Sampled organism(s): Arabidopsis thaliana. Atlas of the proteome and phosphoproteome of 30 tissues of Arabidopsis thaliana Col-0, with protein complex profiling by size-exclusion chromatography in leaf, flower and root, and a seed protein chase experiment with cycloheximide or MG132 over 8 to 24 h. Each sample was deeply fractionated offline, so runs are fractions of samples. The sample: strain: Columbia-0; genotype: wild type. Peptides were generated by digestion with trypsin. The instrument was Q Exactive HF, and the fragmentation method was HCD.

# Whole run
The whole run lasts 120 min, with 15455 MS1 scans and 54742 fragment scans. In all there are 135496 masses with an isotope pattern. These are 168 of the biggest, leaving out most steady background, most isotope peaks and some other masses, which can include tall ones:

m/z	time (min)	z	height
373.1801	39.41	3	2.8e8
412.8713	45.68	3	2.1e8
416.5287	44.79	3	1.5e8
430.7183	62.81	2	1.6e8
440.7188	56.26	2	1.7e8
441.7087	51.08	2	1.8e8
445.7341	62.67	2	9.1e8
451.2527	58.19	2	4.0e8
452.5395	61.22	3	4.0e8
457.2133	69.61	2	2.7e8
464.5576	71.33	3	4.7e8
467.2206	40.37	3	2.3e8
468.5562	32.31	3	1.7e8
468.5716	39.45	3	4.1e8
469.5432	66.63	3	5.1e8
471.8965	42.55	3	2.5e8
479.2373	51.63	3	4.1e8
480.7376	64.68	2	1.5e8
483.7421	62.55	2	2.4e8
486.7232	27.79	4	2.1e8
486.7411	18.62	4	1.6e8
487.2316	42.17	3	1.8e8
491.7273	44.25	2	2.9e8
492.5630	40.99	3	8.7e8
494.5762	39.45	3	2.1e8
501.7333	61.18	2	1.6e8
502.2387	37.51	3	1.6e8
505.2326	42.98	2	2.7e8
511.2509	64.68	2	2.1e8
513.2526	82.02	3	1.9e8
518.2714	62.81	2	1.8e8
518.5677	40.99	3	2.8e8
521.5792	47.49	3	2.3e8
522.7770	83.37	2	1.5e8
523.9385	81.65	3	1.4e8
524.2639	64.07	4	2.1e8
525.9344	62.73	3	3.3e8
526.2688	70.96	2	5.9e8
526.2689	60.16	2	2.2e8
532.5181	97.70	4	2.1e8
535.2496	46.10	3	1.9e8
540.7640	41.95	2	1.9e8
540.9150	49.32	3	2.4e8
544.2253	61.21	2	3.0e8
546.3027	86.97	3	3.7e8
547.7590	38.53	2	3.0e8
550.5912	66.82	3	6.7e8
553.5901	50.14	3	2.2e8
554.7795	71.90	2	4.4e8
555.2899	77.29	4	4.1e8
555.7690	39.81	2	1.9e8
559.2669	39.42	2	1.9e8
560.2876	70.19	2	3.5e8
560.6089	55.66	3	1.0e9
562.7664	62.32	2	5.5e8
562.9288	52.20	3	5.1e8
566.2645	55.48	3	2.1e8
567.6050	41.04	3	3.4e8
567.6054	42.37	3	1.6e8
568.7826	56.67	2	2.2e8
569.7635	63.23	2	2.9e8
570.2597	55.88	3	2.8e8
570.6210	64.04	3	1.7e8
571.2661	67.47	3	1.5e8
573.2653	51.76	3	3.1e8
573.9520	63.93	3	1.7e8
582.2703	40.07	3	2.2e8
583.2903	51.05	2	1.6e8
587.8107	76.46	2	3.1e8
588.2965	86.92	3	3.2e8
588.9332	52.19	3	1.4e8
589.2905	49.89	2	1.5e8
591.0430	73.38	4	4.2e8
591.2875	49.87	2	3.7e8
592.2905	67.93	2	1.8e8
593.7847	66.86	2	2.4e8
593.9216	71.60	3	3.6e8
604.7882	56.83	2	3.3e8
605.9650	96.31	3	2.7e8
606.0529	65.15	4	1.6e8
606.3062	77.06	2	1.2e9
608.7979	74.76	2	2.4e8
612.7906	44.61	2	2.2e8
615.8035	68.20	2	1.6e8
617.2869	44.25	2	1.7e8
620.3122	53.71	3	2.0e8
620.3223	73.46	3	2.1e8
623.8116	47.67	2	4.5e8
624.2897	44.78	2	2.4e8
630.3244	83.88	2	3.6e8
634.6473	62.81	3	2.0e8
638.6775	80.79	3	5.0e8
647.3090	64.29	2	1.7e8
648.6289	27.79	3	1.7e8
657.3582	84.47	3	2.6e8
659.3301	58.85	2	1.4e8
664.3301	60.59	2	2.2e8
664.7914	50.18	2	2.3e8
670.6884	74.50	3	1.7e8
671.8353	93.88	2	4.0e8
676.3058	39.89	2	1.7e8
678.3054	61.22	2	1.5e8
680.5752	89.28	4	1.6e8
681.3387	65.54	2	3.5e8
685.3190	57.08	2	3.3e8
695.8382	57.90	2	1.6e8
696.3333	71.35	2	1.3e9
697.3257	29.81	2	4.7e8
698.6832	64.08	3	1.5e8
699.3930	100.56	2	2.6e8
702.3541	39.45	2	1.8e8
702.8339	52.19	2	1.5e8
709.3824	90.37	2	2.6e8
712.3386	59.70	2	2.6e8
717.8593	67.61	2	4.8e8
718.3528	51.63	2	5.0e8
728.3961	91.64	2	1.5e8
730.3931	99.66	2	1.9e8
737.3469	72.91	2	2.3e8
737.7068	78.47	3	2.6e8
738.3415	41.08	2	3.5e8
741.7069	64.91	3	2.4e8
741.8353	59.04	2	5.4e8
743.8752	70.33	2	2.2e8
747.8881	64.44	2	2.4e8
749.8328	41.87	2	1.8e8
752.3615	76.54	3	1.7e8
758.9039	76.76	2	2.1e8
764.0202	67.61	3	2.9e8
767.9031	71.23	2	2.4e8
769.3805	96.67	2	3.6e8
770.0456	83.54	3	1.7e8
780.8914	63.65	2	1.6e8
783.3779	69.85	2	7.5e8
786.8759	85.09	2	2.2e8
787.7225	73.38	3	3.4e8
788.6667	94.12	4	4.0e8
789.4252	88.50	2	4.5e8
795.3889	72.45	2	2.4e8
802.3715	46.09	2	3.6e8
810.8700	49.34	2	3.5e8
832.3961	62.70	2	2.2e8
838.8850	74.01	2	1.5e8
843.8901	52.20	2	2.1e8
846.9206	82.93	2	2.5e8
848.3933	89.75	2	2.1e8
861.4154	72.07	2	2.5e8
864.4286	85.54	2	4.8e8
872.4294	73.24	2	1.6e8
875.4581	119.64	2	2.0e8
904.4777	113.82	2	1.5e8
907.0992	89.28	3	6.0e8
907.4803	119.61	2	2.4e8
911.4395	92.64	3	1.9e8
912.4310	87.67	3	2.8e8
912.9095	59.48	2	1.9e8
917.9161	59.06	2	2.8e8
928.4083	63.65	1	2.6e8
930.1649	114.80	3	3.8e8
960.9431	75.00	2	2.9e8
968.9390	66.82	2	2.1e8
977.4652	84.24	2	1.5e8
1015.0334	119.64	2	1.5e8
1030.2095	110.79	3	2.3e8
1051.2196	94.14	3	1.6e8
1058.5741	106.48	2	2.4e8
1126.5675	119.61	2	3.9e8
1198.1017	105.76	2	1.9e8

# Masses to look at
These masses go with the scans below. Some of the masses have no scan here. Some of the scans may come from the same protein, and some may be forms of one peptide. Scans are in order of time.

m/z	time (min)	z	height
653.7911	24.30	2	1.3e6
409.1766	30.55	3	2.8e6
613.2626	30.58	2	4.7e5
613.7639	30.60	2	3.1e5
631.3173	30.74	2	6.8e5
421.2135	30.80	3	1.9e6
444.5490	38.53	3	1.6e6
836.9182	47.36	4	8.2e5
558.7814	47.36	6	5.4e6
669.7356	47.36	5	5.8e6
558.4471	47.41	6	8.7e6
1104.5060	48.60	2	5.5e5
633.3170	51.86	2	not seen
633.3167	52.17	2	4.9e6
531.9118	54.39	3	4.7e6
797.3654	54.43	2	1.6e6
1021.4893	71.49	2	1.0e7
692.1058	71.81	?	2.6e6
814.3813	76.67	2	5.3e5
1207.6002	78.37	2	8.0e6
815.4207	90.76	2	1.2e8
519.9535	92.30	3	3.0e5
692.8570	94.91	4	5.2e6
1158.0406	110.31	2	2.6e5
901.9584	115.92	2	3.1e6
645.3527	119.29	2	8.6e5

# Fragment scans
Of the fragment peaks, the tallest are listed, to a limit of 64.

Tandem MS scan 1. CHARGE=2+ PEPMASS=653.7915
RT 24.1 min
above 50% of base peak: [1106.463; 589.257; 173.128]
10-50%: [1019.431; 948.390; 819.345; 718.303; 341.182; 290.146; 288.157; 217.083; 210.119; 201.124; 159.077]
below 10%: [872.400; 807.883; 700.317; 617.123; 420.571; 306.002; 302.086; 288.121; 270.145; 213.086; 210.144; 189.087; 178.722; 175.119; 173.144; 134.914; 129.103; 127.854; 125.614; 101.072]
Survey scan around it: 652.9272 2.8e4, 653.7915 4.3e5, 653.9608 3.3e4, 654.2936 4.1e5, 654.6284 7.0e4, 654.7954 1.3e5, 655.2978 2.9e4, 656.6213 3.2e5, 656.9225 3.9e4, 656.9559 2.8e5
Candidates, best first:
#1 TVSAETEPSDDR	99%
Assigned peaks:
m/z 175.119: y1
m/z 290.146: y2
m/z 589.257: y5
m/z 718.303: y6
m/z 819.345: y7
m/z 948.390: y8
m/z 1019.431: y9
m/z 1106.463: y10
m/z 201.124: b2
m/z 288.157: b3
m/z 270.145: b3-H2O
m/z 341.182: b4-H2O
m/z 700.317: b7-H2O
m/z 173.128: a2
m/z 159.077: int SA
m/z 288.121: int SAE

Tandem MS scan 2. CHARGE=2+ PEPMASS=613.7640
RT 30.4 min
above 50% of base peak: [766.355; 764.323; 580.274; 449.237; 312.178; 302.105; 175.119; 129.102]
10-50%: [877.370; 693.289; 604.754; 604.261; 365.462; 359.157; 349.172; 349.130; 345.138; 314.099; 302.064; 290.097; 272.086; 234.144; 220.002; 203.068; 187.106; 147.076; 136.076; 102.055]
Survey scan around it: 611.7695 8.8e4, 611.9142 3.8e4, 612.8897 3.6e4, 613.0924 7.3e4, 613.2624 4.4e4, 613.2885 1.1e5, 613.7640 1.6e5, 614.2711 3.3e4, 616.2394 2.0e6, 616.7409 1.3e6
Candidates, best first:
#1 DSEQWMHHR with an M+1 precursor	99%
Assigned peaks:
m/z 175.119: y1
m/z 312.178: y2
m/z 449.237: y3
m/z 580.274: y4
m/z 766.355: y5
m/z 203.068: b2
m/z 314.099: b3-H2O
m/z 604.261: prec-H2O(2+)
m/z 604.754: prec-NH3(2+)
m/z 345.138: int SEQ
m/z 102.055: imm. E

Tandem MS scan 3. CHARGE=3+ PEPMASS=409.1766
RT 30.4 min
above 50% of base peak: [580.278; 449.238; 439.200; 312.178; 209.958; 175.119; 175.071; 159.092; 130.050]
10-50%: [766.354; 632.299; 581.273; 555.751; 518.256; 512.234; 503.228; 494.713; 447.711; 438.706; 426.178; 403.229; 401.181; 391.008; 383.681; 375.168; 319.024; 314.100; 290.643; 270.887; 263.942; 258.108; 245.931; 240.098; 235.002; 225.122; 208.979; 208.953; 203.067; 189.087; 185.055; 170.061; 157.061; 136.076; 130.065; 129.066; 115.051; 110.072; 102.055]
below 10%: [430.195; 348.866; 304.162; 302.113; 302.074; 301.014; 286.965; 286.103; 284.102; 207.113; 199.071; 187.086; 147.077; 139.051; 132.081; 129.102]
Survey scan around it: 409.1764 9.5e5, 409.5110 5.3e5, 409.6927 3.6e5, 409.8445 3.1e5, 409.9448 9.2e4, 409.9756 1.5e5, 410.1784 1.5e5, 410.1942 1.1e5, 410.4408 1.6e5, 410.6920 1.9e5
Candidates, best first:
#1 DSEQWMHHR	99%
Assigned peaks:
m/z 175.119: y1
m/z 312.178: y2
m/z 449.238: y3
m/z 225.122: y3(2+)
m/z 580.278: y4
m/z 290.643: y4(2+)
m/z 766.354: y5
m/z 383.681: y5(2+)
m/z 447.711: y6(2+)
m/z 512.234: y7(2+)
m/z 555.751: y8(2+)
m/z 203.067: b2
m/z 375.168: y5-NH3(2+)
m/z 439.200: y6-NH3(2+)
m/z 503.228: y7-H2O(2+)
m/z 185.055: b2-H2O
m/z 314.100: b3-H2O
m/z 175.071: a2
m/z 240.098: int EQ-H2O
m/z 258.108: int EQ
m/z 102.055: imm. E
m/z 110.072: imm. H
m/z 159.092: imm. W

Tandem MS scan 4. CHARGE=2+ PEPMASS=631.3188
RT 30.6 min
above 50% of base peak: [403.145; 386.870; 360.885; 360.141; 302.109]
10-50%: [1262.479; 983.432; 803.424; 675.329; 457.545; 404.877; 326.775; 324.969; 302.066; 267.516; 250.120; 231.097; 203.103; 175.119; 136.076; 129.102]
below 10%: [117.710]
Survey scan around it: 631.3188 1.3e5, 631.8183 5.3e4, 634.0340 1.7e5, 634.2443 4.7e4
Candidates, best first:
#1 TEEVKEEIER	99%
Assigned peaks:
m/z 175.119: y1
m/z 675.329: y5
m/z 803.424: y6
m/z 231.097: b2
m/z 360.141: b3
m/z 203.103: a2

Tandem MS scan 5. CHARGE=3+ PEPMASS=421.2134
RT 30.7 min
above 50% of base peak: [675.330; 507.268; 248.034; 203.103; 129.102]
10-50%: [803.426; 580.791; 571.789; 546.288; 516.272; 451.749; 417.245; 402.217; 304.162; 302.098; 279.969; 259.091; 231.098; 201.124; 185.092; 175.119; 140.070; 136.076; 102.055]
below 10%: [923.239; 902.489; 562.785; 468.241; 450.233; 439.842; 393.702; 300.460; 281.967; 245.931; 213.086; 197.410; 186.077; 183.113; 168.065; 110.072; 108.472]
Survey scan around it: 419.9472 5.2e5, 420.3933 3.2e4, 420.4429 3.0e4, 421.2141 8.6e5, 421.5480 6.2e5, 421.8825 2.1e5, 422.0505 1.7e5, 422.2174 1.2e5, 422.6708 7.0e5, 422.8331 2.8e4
The same neutral mass as scan 4, in a different charge state and at about the same time. Recurring here: scan 4's b2, y1, y5 and y6.
Candidates, best first:
#1 TEEVKEEIER	99%
Assigned peaks:
m/z 175.119: y1
m/z 304.162: y2
m/z 417.245: y3
m/z 546.288: y4
m/z 675.330: y5
m/z 803.426: y6
m/z 402.217: y6(2+)
m/z 902.489: y7
m/z 451.749: y7(2+)
m/z 516.272: y8(2+)
m/z 580.791: y9(2+)
m/z 231.098: b2
m/z 393.702: y6-NH3(2+)
m/z 507.268: y8-H2O(2+)
m/z 571.789: y9-H2O(2+)
m/z 213.086: b2-H2O
m/z 203.103: a2
m/z 259.091: int EE
m/z 102.055: imm. E

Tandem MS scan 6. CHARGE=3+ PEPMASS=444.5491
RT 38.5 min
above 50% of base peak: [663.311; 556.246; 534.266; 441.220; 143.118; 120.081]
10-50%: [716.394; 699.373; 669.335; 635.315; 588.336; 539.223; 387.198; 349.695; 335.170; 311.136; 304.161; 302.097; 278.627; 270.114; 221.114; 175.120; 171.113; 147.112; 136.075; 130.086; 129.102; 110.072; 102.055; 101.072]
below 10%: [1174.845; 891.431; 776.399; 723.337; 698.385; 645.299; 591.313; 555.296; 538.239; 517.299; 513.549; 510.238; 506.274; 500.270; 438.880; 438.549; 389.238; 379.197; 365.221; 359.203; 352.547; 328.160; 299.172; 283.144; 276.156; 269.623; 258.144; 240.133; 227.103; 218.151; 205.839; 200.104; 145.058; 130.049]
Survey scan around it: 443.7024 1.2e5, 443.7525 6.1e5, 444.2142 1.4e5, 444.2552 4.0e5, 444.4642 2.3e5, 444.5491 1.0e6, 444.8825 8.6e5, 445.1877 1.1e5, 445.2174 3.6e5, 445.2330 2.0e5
Candidates, best first:
#1 RTEFELN(+0.98)HER	99%
Assigned peaks:
m/z 175.120: y1
m/z 304.161: y2
m/z 441.220: y3
m/z 221.114: y3(2+)
m/z 556.246: y4
m/z 278.627: y4(2+)
m/z 669.335: y5
m/z 335.170: y5(2+)
m/z 387.198: b3
m/z 534.266: b4
m/z 663.311: b5
m/z 776.399: b6
m/z 891.431: b7
m/z 538.239: y4-H2O
m/z 539.223: y4-NH3
m/z 269.623: y4-H2O(2+)
m/z 270.114: y4-NH3(2+)
m/z 645.299: b5-H2O
m/z 359.203: a3
m/z 506.274: a4
m/z 635.315: a5
m/z 438.549: prec-H2O(3+)
m/z 438.880: prec-NH3(3+)
m/z 102.055: imm. E
m/z 110.072: imm. H
m/z 120.081: imm. F

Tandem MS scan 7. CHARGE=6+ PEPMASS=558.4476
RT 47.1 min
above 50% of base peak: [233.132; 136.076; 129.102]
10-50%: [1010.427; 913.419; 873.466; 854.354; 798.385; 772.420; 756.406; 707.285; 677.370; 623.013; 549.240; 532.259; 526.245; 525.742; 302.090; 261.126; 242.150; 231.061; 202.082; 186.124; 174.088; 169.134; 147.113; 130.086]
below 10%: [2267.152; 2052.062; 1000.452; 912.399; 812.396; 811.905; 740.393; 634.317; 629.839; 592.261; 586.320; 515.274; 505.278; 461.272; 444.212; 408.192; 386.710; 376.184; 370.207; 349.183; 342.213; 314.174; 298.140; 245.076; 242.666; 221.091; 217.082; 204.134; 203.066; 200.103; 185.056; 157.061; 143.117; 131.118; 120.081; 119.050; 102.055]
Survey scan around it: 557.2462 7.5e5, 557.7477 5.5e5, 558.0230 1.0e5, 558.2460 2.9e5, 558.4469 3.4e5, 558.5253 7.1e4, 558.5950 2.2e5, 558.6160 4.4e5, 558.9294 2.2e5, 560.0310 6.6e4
Candidates, best first:
#1 VKNVADDDDDEVYGLGKPQKEEKPVDAATAK with an M+1 precursor	90%
Assigned peaks:
m/z 147.113: y1
m/z 461.272: y5
m/z 772.420: y8
m/z 386.710: y8(2+)
m/z 756.406: y14(2+)
m/z 623.013: y18(3+)
m/z 677.370: y19(3+)
m/z 342.213: b3
m/z 314.174: b6(2+)
m/z 129.102: y1-H2O
m/z 130.086: y1-NH3
m/z 740.393: int PQKEEK
m/z 102.055: imm. E
m/z 136.076: imm. Y

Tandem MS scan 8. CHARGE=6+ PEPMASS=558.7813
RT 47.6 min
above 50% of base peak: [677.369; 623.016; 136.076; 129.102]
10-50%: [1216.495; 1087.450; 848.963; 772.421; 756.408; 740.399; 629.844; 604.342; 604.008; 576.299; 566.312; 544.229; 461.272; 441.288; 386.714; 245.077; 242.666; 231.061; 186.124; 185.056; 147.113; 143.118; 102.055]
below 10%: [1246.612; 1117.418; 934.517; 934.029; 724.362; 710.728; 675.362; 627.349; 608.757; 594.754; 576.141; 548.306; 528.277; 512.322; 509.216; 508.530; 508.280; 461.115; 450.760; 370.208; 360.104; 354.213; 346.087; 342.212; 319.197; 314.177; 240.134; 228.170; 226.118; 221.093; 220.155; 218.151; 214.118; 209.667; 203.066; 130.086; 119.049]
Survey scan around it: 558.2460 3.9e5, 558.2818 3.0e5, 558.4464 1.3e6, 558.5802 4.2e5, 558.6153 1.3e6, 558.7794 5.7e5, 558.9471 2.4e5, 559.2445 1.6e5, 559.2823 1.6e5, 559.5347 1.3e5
Candidates, best first:
#1 VKNVADDDDDEVYGLGKPQKEEKPVDAATAK with an M+3 precursor	99%
Assigned peaks:
m/z 147.113: y1
m/z 218.151: y2
m/z 319.197: y3
m/z 461.272: y5
m/z 576.299: y6
m/z 675.362: y7
m/z 772.421: y8
m/z 386.714: y8(2+)
m/z 450.760: y9(2+)
m/z 756.408: y14(2+)
m/z 848.963: y16(2+)
m/z 566.312: y16(3+)
m/z 604.008: y17(3+)
m/z 934.029: y18(2+)
m/z 623.016: y18(3+)
m/z 677.369: y19(3+)
m/z 228.170: b2
m/z 342.212: b3
m/z 441.288: b4
m/z 512.322: b5
m/z 627.349: b6
m/z 314.177: b6(2+)
m/z 1087.450: b10
m/z 544.229: b10(2+)
m/z 1216.495: b11
m/z 608.757: b11(2+)
m/z 129.102: y1-H2O
m/z 130.086: y1-NH3
m/z 724.362: b7-H2O
m/z 186.124: int GK
m/z 203.066: int DD-CO
m/z 214.118: int NV
m/z 221.093: int YG
m/z 226.118: int PQ
m/z 231.061: int DD
m/z 245.077: int DE
m/z 346.087: int DDD
m/z 354.213: int KPQ
m/z 360.104: int DDE
m/z 461.115: int DDDD
m/z 740.399: int PQKEEK
m/z 102.055: imm. E
m/z 136.076: imm. Y
m/z 604.342: y17(3+) isotope

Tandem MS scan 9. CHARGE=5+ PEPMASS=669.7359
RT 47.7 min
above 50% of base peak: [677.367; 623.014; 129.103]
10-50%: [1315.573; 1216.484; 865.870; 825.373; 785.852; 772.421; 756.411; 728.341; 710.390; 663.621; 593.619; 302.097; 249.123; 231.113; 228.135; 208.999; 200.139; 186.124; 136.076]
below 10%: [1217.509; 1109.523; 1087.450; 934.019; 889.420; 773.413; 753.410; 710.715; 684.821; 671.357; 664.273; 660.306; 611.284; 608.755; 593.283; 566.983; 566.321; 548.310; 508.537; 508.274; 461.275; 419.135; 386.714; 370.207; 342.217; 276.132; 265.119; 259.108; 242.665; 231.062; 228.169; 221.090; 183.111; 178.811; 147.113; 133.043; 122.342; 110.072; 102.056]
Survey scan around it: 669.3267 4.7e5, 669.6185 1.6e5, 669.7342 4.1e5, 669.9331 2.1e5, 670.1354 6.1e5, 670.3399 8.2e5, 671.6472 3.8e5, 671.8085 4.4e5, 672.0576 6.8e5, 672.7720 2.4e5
Candidates, best first:
#1 VKNVADDDDDEVYGLGKPQKEEKPVDAATAK	90%
Assigned peaks:
m/z 147.113: y1
m/z 461.275: y5
m/z 772.421: y8
m/z 386.714: y8(2+)
m/z 756.411: y14(2+)
m/z 566.321: y16(3+)
m/z 934.019: y18(2+)
m/z 623.014: y18(3+)
m/z 677.367: y19(3+)
m/z 710.390: y20(3+)
m/z 753.410: y21(3+)
m/z 228.169: b2
m/z 342.217: b3
m/z 1087.450: b10
m/z 1216.484: b11
m/z 608.755: b11(2+)
m/z 1315.573: b12
m/z 129.103: y1-H2O
m/z 200.139: y2-H2O
m/z 186.124: int GK
m/z 221.090: int YG
m/z 228.135: int GLG
m/z 231.062: int DD
m/z 302.097: int ADD
m/z 102.056: imm. E
m/z 136.076: imm. Y

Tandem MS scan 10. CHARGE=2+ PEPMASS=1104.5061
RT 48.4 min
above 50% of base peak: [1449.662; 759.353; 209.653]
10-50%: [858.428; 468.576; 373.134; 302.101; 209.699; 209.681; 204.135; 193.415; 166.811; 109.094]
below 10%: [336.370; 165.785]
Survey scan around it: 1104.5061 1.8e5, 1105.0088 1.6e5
Candidates, best first:
#1 (+42.01)-SENVPDHQSTNVVPEEEAGK	60%
Assigned peaks:
m/z 204.135: y2
m/z 759.353: y7
m/z 858.428: y8
m/z 373.134: b3
m/z 1449.662: b13

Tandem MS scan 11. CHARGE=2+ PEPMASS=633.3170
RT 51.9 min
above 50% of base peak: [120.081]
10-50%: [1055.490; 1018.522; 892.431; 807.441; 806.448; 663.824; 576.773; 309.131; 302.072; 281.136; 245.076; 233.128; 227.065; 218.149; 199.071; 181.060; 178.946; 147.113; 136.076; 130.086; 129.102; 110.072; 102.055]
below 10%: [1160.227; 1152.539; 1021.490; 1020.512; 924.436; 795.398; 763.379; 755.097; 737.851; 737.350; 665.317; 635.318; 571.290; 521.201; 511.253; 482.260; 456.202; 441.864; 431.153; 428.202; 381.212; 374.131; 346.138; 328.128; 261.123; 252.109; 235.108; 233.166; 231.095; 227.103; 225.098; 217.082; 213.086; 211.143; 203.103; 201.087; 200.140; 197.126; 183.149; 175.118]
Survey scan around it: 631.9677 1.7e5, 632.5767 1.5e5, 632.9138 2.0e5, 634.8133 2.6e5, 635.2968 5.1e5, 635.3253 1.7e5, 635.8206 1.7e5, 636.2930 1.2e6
Candidates, best first:
#1 IPYEEIESGTK	99%
Assigned peaks:
m/z 147.113: y1
m/z 763.379: y7
m/z 892.431: y8
m/z 1055.490: y9
m/z 1152.539: y10
m/z 576.773: y10(2+)
m/z 211.143: b2
m/z 129.102: y1-H2O
m/z 130.086: y1-NH3
m/z 183.149: a2
m/z 102.055: imm. E
m/z 136.076: imm. Y

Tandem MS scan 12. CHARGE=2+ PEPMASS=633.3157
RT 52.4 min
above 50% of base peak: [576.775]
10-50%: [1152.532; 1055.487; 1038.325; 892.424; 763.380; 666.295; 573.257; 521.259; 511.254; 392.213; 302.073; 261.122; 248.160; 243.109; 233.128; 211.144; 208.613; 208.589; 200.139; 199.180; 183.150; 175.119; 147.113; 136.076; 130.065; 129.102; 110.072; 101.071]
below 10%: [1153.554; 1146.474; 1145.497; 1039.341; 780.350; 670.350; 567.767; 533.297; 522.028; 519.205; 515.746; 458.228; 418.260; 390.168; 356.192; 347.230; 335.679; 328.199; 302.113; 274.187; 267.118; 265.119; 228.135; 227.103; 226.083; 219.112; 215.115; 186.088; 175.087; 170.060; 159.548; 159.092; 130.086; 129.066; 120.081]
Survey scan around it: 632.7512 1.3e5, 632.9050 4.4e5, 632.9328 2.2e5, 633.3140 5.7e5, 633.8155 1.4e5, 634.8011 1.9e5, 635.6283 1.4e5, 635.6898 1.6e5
The same precursor as scan 11. Recurring here: that scan's b2, y1, y7, y8, y9, y10 and y10(2+).
Candidates, best first:
#1 IPYEEIESGTK	99%
Assigned peaks:
m/z 147.113: y1
m/z 248.160: y2
m/z 392.213: y4
m/z 521.259: y5
m/z 763.380: y7
m/z 892.424: y8
m/z 1055.487: y9
m/z 1152.532: y10
m/z 576.775: y10(2+)
m/z 211.144: b2
m/z 129.102: y1-H2O
m/z 130.086: y1-NH3
m/z 567.767: y10-H2O(2+)
m/z 356.192: b3-H2O
m/z 183.150: a2
m/z 233.128: int PY-CO
m/z 261.122: int PY
m/z 390.168: int PYE
m/z 519.205: int PYEE
m/z 136.076: imm. Y

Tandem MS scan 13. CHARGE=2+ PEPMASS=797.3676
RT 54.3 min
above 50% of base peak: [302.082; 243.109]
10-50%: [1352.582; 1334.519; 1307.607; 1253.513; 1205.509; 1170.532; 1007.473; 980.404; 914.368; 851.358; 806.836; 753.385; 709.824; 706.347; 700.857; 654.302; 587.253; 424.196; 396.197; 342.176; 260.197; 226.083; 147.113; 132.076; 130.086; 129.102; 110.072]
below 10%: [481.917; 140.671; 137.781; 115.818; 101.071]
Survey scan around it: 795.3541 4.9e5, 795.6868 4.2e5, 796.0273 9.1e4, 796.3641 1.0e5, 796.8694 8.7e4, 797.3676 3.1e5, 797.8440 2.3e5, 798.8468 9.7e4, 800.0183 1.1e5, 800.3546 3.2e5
Candidates, best first:
#1 SAQHYTEAAMDEIK	99%
Assigned peaks:
m/z 147.113: y1
m/z 260.197: y2
m/z 706.347: y6
m/z 1007.473: y9
m/z 1170.532: y10
m/z 1307.607: y11
m/z 654.302: y11(2+)
m/z 424.196: b4
m/z 587.253: b5
m/z 1205.509: b11
m/z 1334.519: b12
m/z 129.102: y1-H2O
m/z 130.086: y1-NH3
m/z 709.824: y12-NH3(2+)
m/z 396.197: a4
m/z 101.071: imm. Q
m/z 110.072: imm. H

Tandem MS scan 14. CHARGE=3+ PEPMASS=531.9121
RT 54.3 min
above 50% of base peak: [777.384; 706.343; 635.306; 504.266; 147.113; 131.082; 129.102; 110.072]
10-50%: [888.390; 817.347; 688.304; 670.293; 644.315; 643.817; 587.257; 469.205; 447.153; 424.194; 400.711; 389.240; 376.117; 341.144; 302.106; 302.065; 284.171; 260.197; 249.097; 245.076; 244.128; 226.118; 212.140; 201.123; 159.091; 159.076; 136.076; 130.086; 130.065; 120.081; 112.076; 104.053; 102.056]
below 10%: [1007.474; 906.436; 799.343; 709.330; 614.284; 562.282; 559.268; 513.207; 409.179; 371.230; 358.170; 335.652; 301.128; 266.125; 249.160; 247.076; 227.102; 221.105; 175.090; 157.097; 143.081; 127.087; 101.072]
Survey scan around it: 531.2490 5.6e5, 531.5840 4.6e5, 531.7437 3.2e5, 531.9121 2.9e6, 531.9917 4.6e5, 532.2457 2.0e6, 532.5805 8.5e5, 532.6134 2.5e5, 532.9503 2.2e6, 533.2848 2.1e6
The same neutral mass as scan 13, at another charge and at about the same time. The peaks in common include scan 13's b4, b5, y1, y2, y6 and y9.
Candidates, best first:
#1 SAQHYTEAAMDEIK	99%
Assigned peaks:
m/z 147.113: y1
m/z 260.197: y2
m/z 389.240: y3
m/z 504.266: y4
m/z 635.306: y5
m/z 706.343: y6
m/z 777.384: y7
m/z 1007.474: y9
m/z 159.076: b2
m/z 424.194: b4
m/z 587.257: b5
m/z 688.304: b6
m/z 817.347: b7
m/z 409.179: b7(2+)
m/z 888.390: b8
m/z 129.102: y1-H2O
m/z 130.086: y1-NH3
m/z 371.230: y3-H2O
m/z 709.330: y12-H2O(2+)
m/z 670.293: b6-H2O
m/z 335.652: b6-H2O(2+)
m/z 799.343: b7-H2O
m/z 131.082: a2
m/z 143.081: int AA
m/z 245.076: int DE
m/z 247.076: int MD
m/z 266.125: int QH
m/z 301.128: int HY
m/z 376.117: int MDE
m/z 447.153: int AMDE
m/z 101.072: imm. Q
m/z 102.056: imm. E
m/z 104.053: imm. M
m/z 110.072: imm. H
m/z 136.076: imm. Y

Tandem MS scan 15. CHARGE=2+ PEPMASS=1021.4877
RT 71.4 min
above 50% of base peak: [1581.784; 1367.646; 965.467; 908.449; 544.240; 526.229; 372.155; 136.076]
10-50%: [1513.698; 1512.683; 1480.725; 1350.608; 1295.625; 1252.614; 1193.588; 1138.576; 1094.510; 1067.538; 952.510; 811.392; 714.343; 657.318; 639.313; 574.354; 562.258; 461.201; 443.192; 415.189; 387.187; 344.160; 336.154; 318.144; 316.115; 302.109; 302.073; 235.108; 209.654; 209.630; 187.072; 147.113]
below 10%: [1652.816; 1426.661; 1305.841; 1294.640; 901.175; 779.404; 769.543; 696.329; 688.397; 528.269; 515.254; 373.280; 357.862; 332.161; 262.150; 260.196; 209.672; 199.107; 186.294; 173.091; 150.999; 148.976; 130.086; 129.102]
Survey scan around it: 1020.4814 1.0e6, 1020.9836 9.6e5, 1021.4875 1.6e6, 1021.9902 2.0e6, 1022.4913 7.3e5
Candidates, best first:
#1 EPYATIDNADTYNSNLIK	99%
Assigned peaks:
m/z 147.113: y1
m/z 260.196: y2
m/z 373.280: y3
m/z 574.354: y5
m/z 688.397: y6
m/z 952.510: y8
m/z 1067.538: y9
m/z 1138.576: y10
m/z 1252.614: y11
m/z 1367.646: y12
m/z 1480.725: y13
m/z 1581.784: y14
m/z 1652.816: y15
m/z 908.449: y16(2+)
m/z 461.201: b4
m/z 562.258: b5
m/z 129.102: y1-H2O
m/z 130.086: y1-NH3
m/z 1350.608: y12-NH3
m/z 372.155: b3-H2O
m/z 443.192: b4-H2O
m/z 544.240: b5-H2O
m/z 657.318: b6-H2O
m/z 199.107: a2
m/z 173.091: int AT
m/z 235.108: int YA
m/z 318.144: int YAT-H2O
m/z 332.161: int PYA
m/z 336.154: int YAT
m/z 136.076: imm. Y
Probably co-isolated: GEEVISMTVEGPPPPEESR (2+, m/z 1020.48): b2 187.072, y2 262.150, b3 316.115, b5 528.269, y6 714.343, y7 811.392, y9 965.467, y10 1094.510

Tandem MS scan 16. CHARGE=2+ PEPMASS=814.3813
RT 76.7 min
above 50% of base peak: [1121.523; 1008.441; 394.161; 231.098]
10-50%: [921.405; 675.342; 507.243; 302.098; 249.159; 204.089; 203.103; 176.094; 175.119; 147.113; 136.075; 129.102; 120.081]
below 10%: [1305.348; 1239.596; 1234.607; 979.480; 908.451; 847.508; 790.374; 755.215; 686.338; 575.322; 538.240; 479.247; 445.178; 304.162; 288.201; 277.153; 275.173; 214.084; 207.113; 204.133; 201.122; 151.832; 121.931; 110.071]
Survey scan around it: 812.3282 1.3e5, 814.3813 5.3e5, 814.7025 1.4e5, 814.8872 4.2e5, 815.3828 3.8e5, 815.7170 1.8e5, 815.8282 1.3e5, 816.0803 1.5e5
Candidates, best first:
#1 TEYIISMDADNISR	99%
Assigned peaks:
m/z 175.119: y1
m/z 675.342: y6
m/z 790.374: y7
m/z 921.405: y8
m/z 1008.441: y9
m/z 1121.523: y10
m/z 1234.607: y11
m/z 231.098: b2
m/z 394.161: b3
m/z 507.243: b4
m/z 203.103: a2
m/z 479.247: a4
m/z 201.122: int IS
m/z 249.159: int YI-CO
m/z 277.153: int YI
m/z 302.098: int DAD
m/z 136.075: imm. Y

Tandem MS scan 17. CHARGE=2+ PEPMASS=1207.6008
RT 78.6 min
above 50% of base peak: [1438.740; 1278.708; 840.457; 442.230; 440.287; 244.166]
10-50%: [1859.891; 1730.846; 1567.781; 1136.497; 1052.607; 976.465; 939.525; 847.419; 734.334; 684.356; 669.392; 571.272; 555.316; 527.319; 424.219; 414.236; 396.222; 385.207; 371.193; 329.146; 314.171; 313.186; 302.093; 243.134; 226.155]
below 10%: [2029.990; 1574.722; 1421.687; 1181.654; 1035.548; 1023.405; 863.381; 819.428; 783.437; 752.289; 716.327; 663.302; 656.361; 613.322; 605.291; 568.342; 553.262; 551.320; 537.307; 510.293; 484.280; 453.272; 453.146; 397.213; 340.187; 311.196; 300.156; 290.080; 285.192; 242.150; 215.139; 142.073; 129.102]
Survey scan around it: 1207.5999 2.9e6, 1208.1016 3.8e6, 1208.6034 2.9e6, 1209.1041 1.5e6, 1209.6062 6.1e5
Candidates, best first:
#1 IEAAGIEYEC(+57.02)PELVGNTQPVPK	99%
Assigned peaks:
m/z 244.166: y2
m/z 440.287: y4
m/z 568.342: y5
m/z 669.392: y6
m/z 783.437: y7
m/z 840.457: y8
m/z 939.525: y9
m/z 1052.607: y10
m/z 1181.654: y11
m/z 1278.708: y12
m/z 1438.740: y13
m/z 1567.781: y14
m/z 1730.846: y15
m/z 1859.891: y16
m/z 2029.990: y18
m/z 243.134: b2
m/z 314.171: b3
m/z 385.207: b4
m/z 442.230: b5
m/z 555.316: b6
m/z 684.356: b7
m/z 847.419: b8
m/z 976.465: b9
m/z 1136.497: b10
m/z 1574.722: b14
m/z 129.102: y1-H2O
m/z 226.155: y2-H2O
m/z 551.320: y5-NH3
m/z 424.219: b5-H2O
m/z 537.307: b6-H2O
m/z 215.139: a2
m/z 414.236: a5
m/z 527.319: a6
m/z 656.361: a7
m/z 819.428: a8
m/z 242.150: int AGI
m/z 290.080: int EC(+57.02)
m/z 300.156: int GIE
m/z 313.186: int AAGI
m/z 329.146: int EAAG
m/z 340.187: int PEL
m/z 371.193: int AGIE
m/z 453.146: int YEC(+57.02)

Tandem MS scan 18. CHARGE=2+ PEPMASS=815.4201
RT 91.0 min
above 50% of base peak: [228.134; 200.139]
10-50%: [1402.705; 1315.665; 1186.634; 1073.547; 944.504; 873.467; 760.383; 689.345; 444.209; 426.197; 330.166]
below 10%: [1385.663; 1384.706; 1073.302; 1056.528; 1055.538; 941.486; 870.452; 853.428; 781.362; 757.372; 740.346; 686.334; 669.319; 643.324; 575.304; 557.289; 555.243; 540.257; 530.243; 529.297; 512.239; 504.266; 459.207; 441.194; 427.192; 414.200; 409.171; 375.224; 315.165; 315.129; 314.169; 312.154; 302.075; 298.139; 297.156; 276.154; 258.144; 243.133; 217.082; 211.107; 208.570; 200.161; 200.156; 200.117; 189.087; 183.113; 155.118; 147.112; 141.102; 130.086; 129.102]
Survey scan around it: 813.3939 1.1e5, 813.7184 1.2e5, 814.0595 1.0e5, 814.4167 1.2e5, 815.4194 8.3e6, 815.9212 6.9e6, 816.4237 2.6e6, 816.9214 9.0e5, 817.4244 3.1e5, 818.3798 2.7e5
Candidates, best first:
#1 NISELEALANAEVEK	99%
Assigned peaks:
m/z 147.112: y1
m/z 276.154: y2
m/z 375.224: y3
m/z 504.266: y4
m/z 575.304: y5
m/z 689.345: y6
m/z 760.383: y7
m/z 873.467: y8
m/z 944.504: y9
m/z 1073.547: y10
m/z 1186.634: y11
m/z 1315.665: y12
m/z 1402.705: y13
m/z 228.134: b2
m/z 315.165: b3
m/z 444.209: b4
m/z 557.289: b5
m/z 686.334: b6
m/z 757.372: b7
m/z 870.452: b8
m/z 941.486: b9
m/z 1055.538: b10
m/z 129.102: y1-H2O
m/z 130.086: y1-NH3
m/z 258.144: y2-H2O
m/z 1056.528: y10-NH3
m/z 1384.706: y13-H2O
m/z 211.107: b2-NH3
m/z 297.156: b3-H2O
m/z 298.139: b3-NH3
m/z 426.197: b4-H2O
m/z 740.346: b7-NH3
m/z 853.428: b8-NH3
m/z 200.139: a2
m/z 529.297: a5
m/z 189.087: int SE-CO
m/z 217.082: int SE
m/z 243.133: int EL
m/z 312.154: int ISE-H2O
m/z 314.169: int LEA
m/z 315.129: int NAE
m/z 330.166: int ISE
m/z 414.200: int NAEV
m/z 459.207: int SELE

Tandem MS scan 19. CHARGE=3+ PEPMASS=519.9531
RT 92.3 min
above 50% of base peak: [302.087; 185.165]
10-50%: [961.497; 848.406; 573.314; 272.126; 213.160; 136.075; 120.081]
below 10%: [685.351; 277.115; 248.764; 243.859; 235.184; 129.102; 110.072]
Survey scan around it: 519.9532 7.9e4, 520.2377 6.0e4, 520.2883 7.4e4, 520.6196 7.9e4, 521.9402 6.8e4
Candidates, best first:
#1 LVEAALLYEHMLR	90%
Assigned peaks:
m/z 685.351: y5
m/z 848.406: y6
m/z 961.497: y7
m/z 573.314: y9(2+)
m/z 213.160: b2
m/z 185.165: a2
m/z 272.126: int EAA
m/z 110.072: imm. H
m/z 136.075: imm. Y

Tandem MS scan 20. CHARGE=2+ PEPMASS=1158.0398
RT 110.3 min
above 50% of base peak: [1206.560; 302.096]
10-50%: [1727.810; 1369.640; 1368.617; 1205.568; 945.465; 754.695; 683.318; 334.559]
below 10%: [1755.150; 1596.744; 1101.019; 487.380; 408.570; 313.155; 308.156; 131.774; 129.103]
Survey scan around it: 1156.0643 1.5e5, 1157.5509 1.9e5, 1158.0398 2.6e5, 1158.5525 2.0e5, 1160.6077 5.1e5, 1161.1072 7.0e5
Candidates, best first:
#1 TGSPLMMN(+0.98)LYPYYVYMQNK with an M+1 precursor	70%
#2 TGSPLMMNLYPYYVYMQNK with an M+2 precursor	20%
Deamidation and a 13C precursor both add about 1 Da.
Assigned peaks under the best match:
m/z 683.318: y5
m/z 945.465: y7
m/z 1205.568: y9
m/z 1368.617: y10
m/z 1596.744: y12
m/z 1727.810: y13
m/z 1206.560: b11
m/z 1369.640: b12
m/z 129.103: y1-H2O

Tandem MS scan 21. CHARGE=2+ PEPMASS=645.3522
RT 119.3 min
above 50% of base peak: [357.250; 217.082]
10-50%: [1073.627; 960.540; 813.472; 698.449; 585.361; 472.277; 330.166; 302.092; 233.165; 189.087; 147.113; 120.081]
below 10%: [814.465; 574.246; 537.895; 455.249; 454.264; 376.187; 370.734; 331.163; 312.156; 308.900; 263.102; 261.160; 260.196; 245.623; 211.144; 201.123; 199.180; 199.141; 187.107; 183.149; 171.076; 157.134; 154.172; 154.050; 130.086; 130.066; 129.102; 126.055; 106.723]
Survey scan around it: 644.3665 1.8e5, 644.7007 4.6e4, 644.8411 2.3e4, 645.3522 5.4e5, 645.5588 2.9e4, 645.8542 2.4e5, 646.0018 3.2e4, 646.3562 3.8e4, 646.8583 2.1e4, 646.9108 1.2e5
Candidates, best first:
#1 SELFDLLDPLK	99%
Assigned peaks:
m/z 147.113: y1
m/z 260.196: y2
m/z 357.250: y3
m/z 472.277: y4
m/z 585.361: y5
m/z 698.449: y6
m/z 813.472: y7
m/z 960.540: y8
m/z 1073.627: y9
m/z 217.082: b2
m/z 330.166: b3
m/z 129.102: y1-H2O
m/z 130.086: y1-NH3
m/z 454.264: y4-H2O
m/z 455.249: y4-NH3
m/z 312.156: b3-H2O
m/z 574.246: b5-H2O
m/z 189.087: a2
m/z 183.149: int PL-CO
m/z 211.144: int PL
m/z 233.165: int LF-CO
m/z 261.160: int LF
m/z 263.102: int FD
m/z 376.187: int LFD
m/z 120.081: imm. F

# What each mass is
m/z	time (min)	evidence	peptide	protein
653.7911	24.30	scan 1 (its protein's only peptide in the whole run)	TVSAETEPSDDR	TAF12 (rests on one peptide)
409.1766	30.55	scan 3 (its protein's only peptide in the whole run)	DSEQWMHHR	CNGC6 (or a close relative) (rests on one peptide)
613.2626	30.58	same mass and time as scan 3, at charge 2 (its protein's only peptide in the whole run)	DSEQWMHHR	CNGC6 (or a close relative) (rests on one peptide)
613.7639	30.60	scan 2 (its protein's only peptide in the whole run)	DSEQWMHHR with an M+1 precursor	CNGC6 (or a close relative) (rests on one peptide)
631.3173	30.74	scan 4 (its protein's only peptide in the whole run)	TEEVKEEIER	hypothetical protein (A0A654G0N4) (rests on one peptide)
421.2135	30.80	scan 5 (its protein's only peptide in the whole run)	TEEVKEEIER	hypothetical protein (A0A654G0N4) (rests on one peptide)
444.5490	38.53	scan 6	RTEFELN(+0.98)HER	HLB1
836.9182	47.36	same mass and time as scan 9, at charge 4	VKNVADDDDDEVYGLGKPQKEEKPVDAATAK	PPI1
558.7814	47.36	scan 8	VKNVADDDDDEVYGLGKPQKEEKPVDAATAK with an M+3 precursor	PPI1
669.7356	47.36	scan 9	VKNVADDDDDEVYGLGKPQKEEKPVDAATAK	PPI1
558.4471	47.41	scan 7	VKNVADDDDDEVYGLGKPQKEEKPVDAATAK with an M+1 precursor	PPI1
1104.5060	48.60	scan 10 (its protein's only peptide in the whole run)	(+42.01)-SENVPDHQSTNVVPEEEAGK (uncertain)	TWINKY, if the peptide is right (rests on one peptide)
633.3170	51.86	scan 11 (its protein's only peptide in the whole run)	IPYEEIESGTK	LECRK71 (rests on one peptide)
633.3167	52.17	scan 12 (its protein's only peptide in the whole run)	IPYEEIESGTK	LECRK71 (rests on one peptide)
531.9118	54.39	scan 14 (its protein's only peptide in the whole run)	SAQHYTEAAMDEIK	non-specific serine/threonine protein kinase (A0A178VD81) (rests on one peptide)
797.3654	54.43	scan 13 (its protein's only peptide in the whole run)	SAQHYTEAAMDEIK	non-specific serine/threonine protein kinase (A0A178VD81) (rests on one peptide)
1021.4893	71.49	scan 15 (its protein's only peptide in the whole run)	EPYATIDNADTYNSNLIK	At1g11820 (rests on one peptide)
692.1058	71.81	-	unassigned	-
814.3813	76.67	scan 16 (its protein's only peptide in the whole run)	TEYIISMDADNISR	TULP10 (rests on one peptide)
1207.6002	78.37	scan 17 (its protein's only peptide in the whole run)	IEAAGIEYEC(+57.02)PELVGNTQPVPK	AT5g04600/T32M21_200 (Q9LZ65) (rests on one peptide)
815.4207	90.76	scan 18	NISELEALANAEVEK	PPI1
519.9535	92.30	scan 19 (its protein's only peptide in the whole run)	LVEAALLYEHMLR	At1g31840 (rests on one peptide)
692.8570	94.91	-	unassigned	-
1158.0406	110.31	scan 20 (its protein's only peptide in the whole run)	TGSPLMMN(+0.98)LYPYYVYMQNK with an M+1 precursor (uncertain)	At1g11820 (rests on one peptide)
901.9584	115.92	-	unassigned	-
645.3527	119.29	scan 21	SELFDLLDPLK	PPI1

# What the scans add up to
- Scans 7, 8, 9, 18 and 21: 3 peptides of Proton pump-interactor 1 (PPI1, O23144). These scans cover residues 125-135, 332-346 and 442-472 of its 612 residues.
- Scans 15 and 20: 2 peptides of Glucan endo-1,3-beta-glucosidase 1 (At1g11820, O65399). These scans cover residues 209-227 and 295-312 of its 511 residues.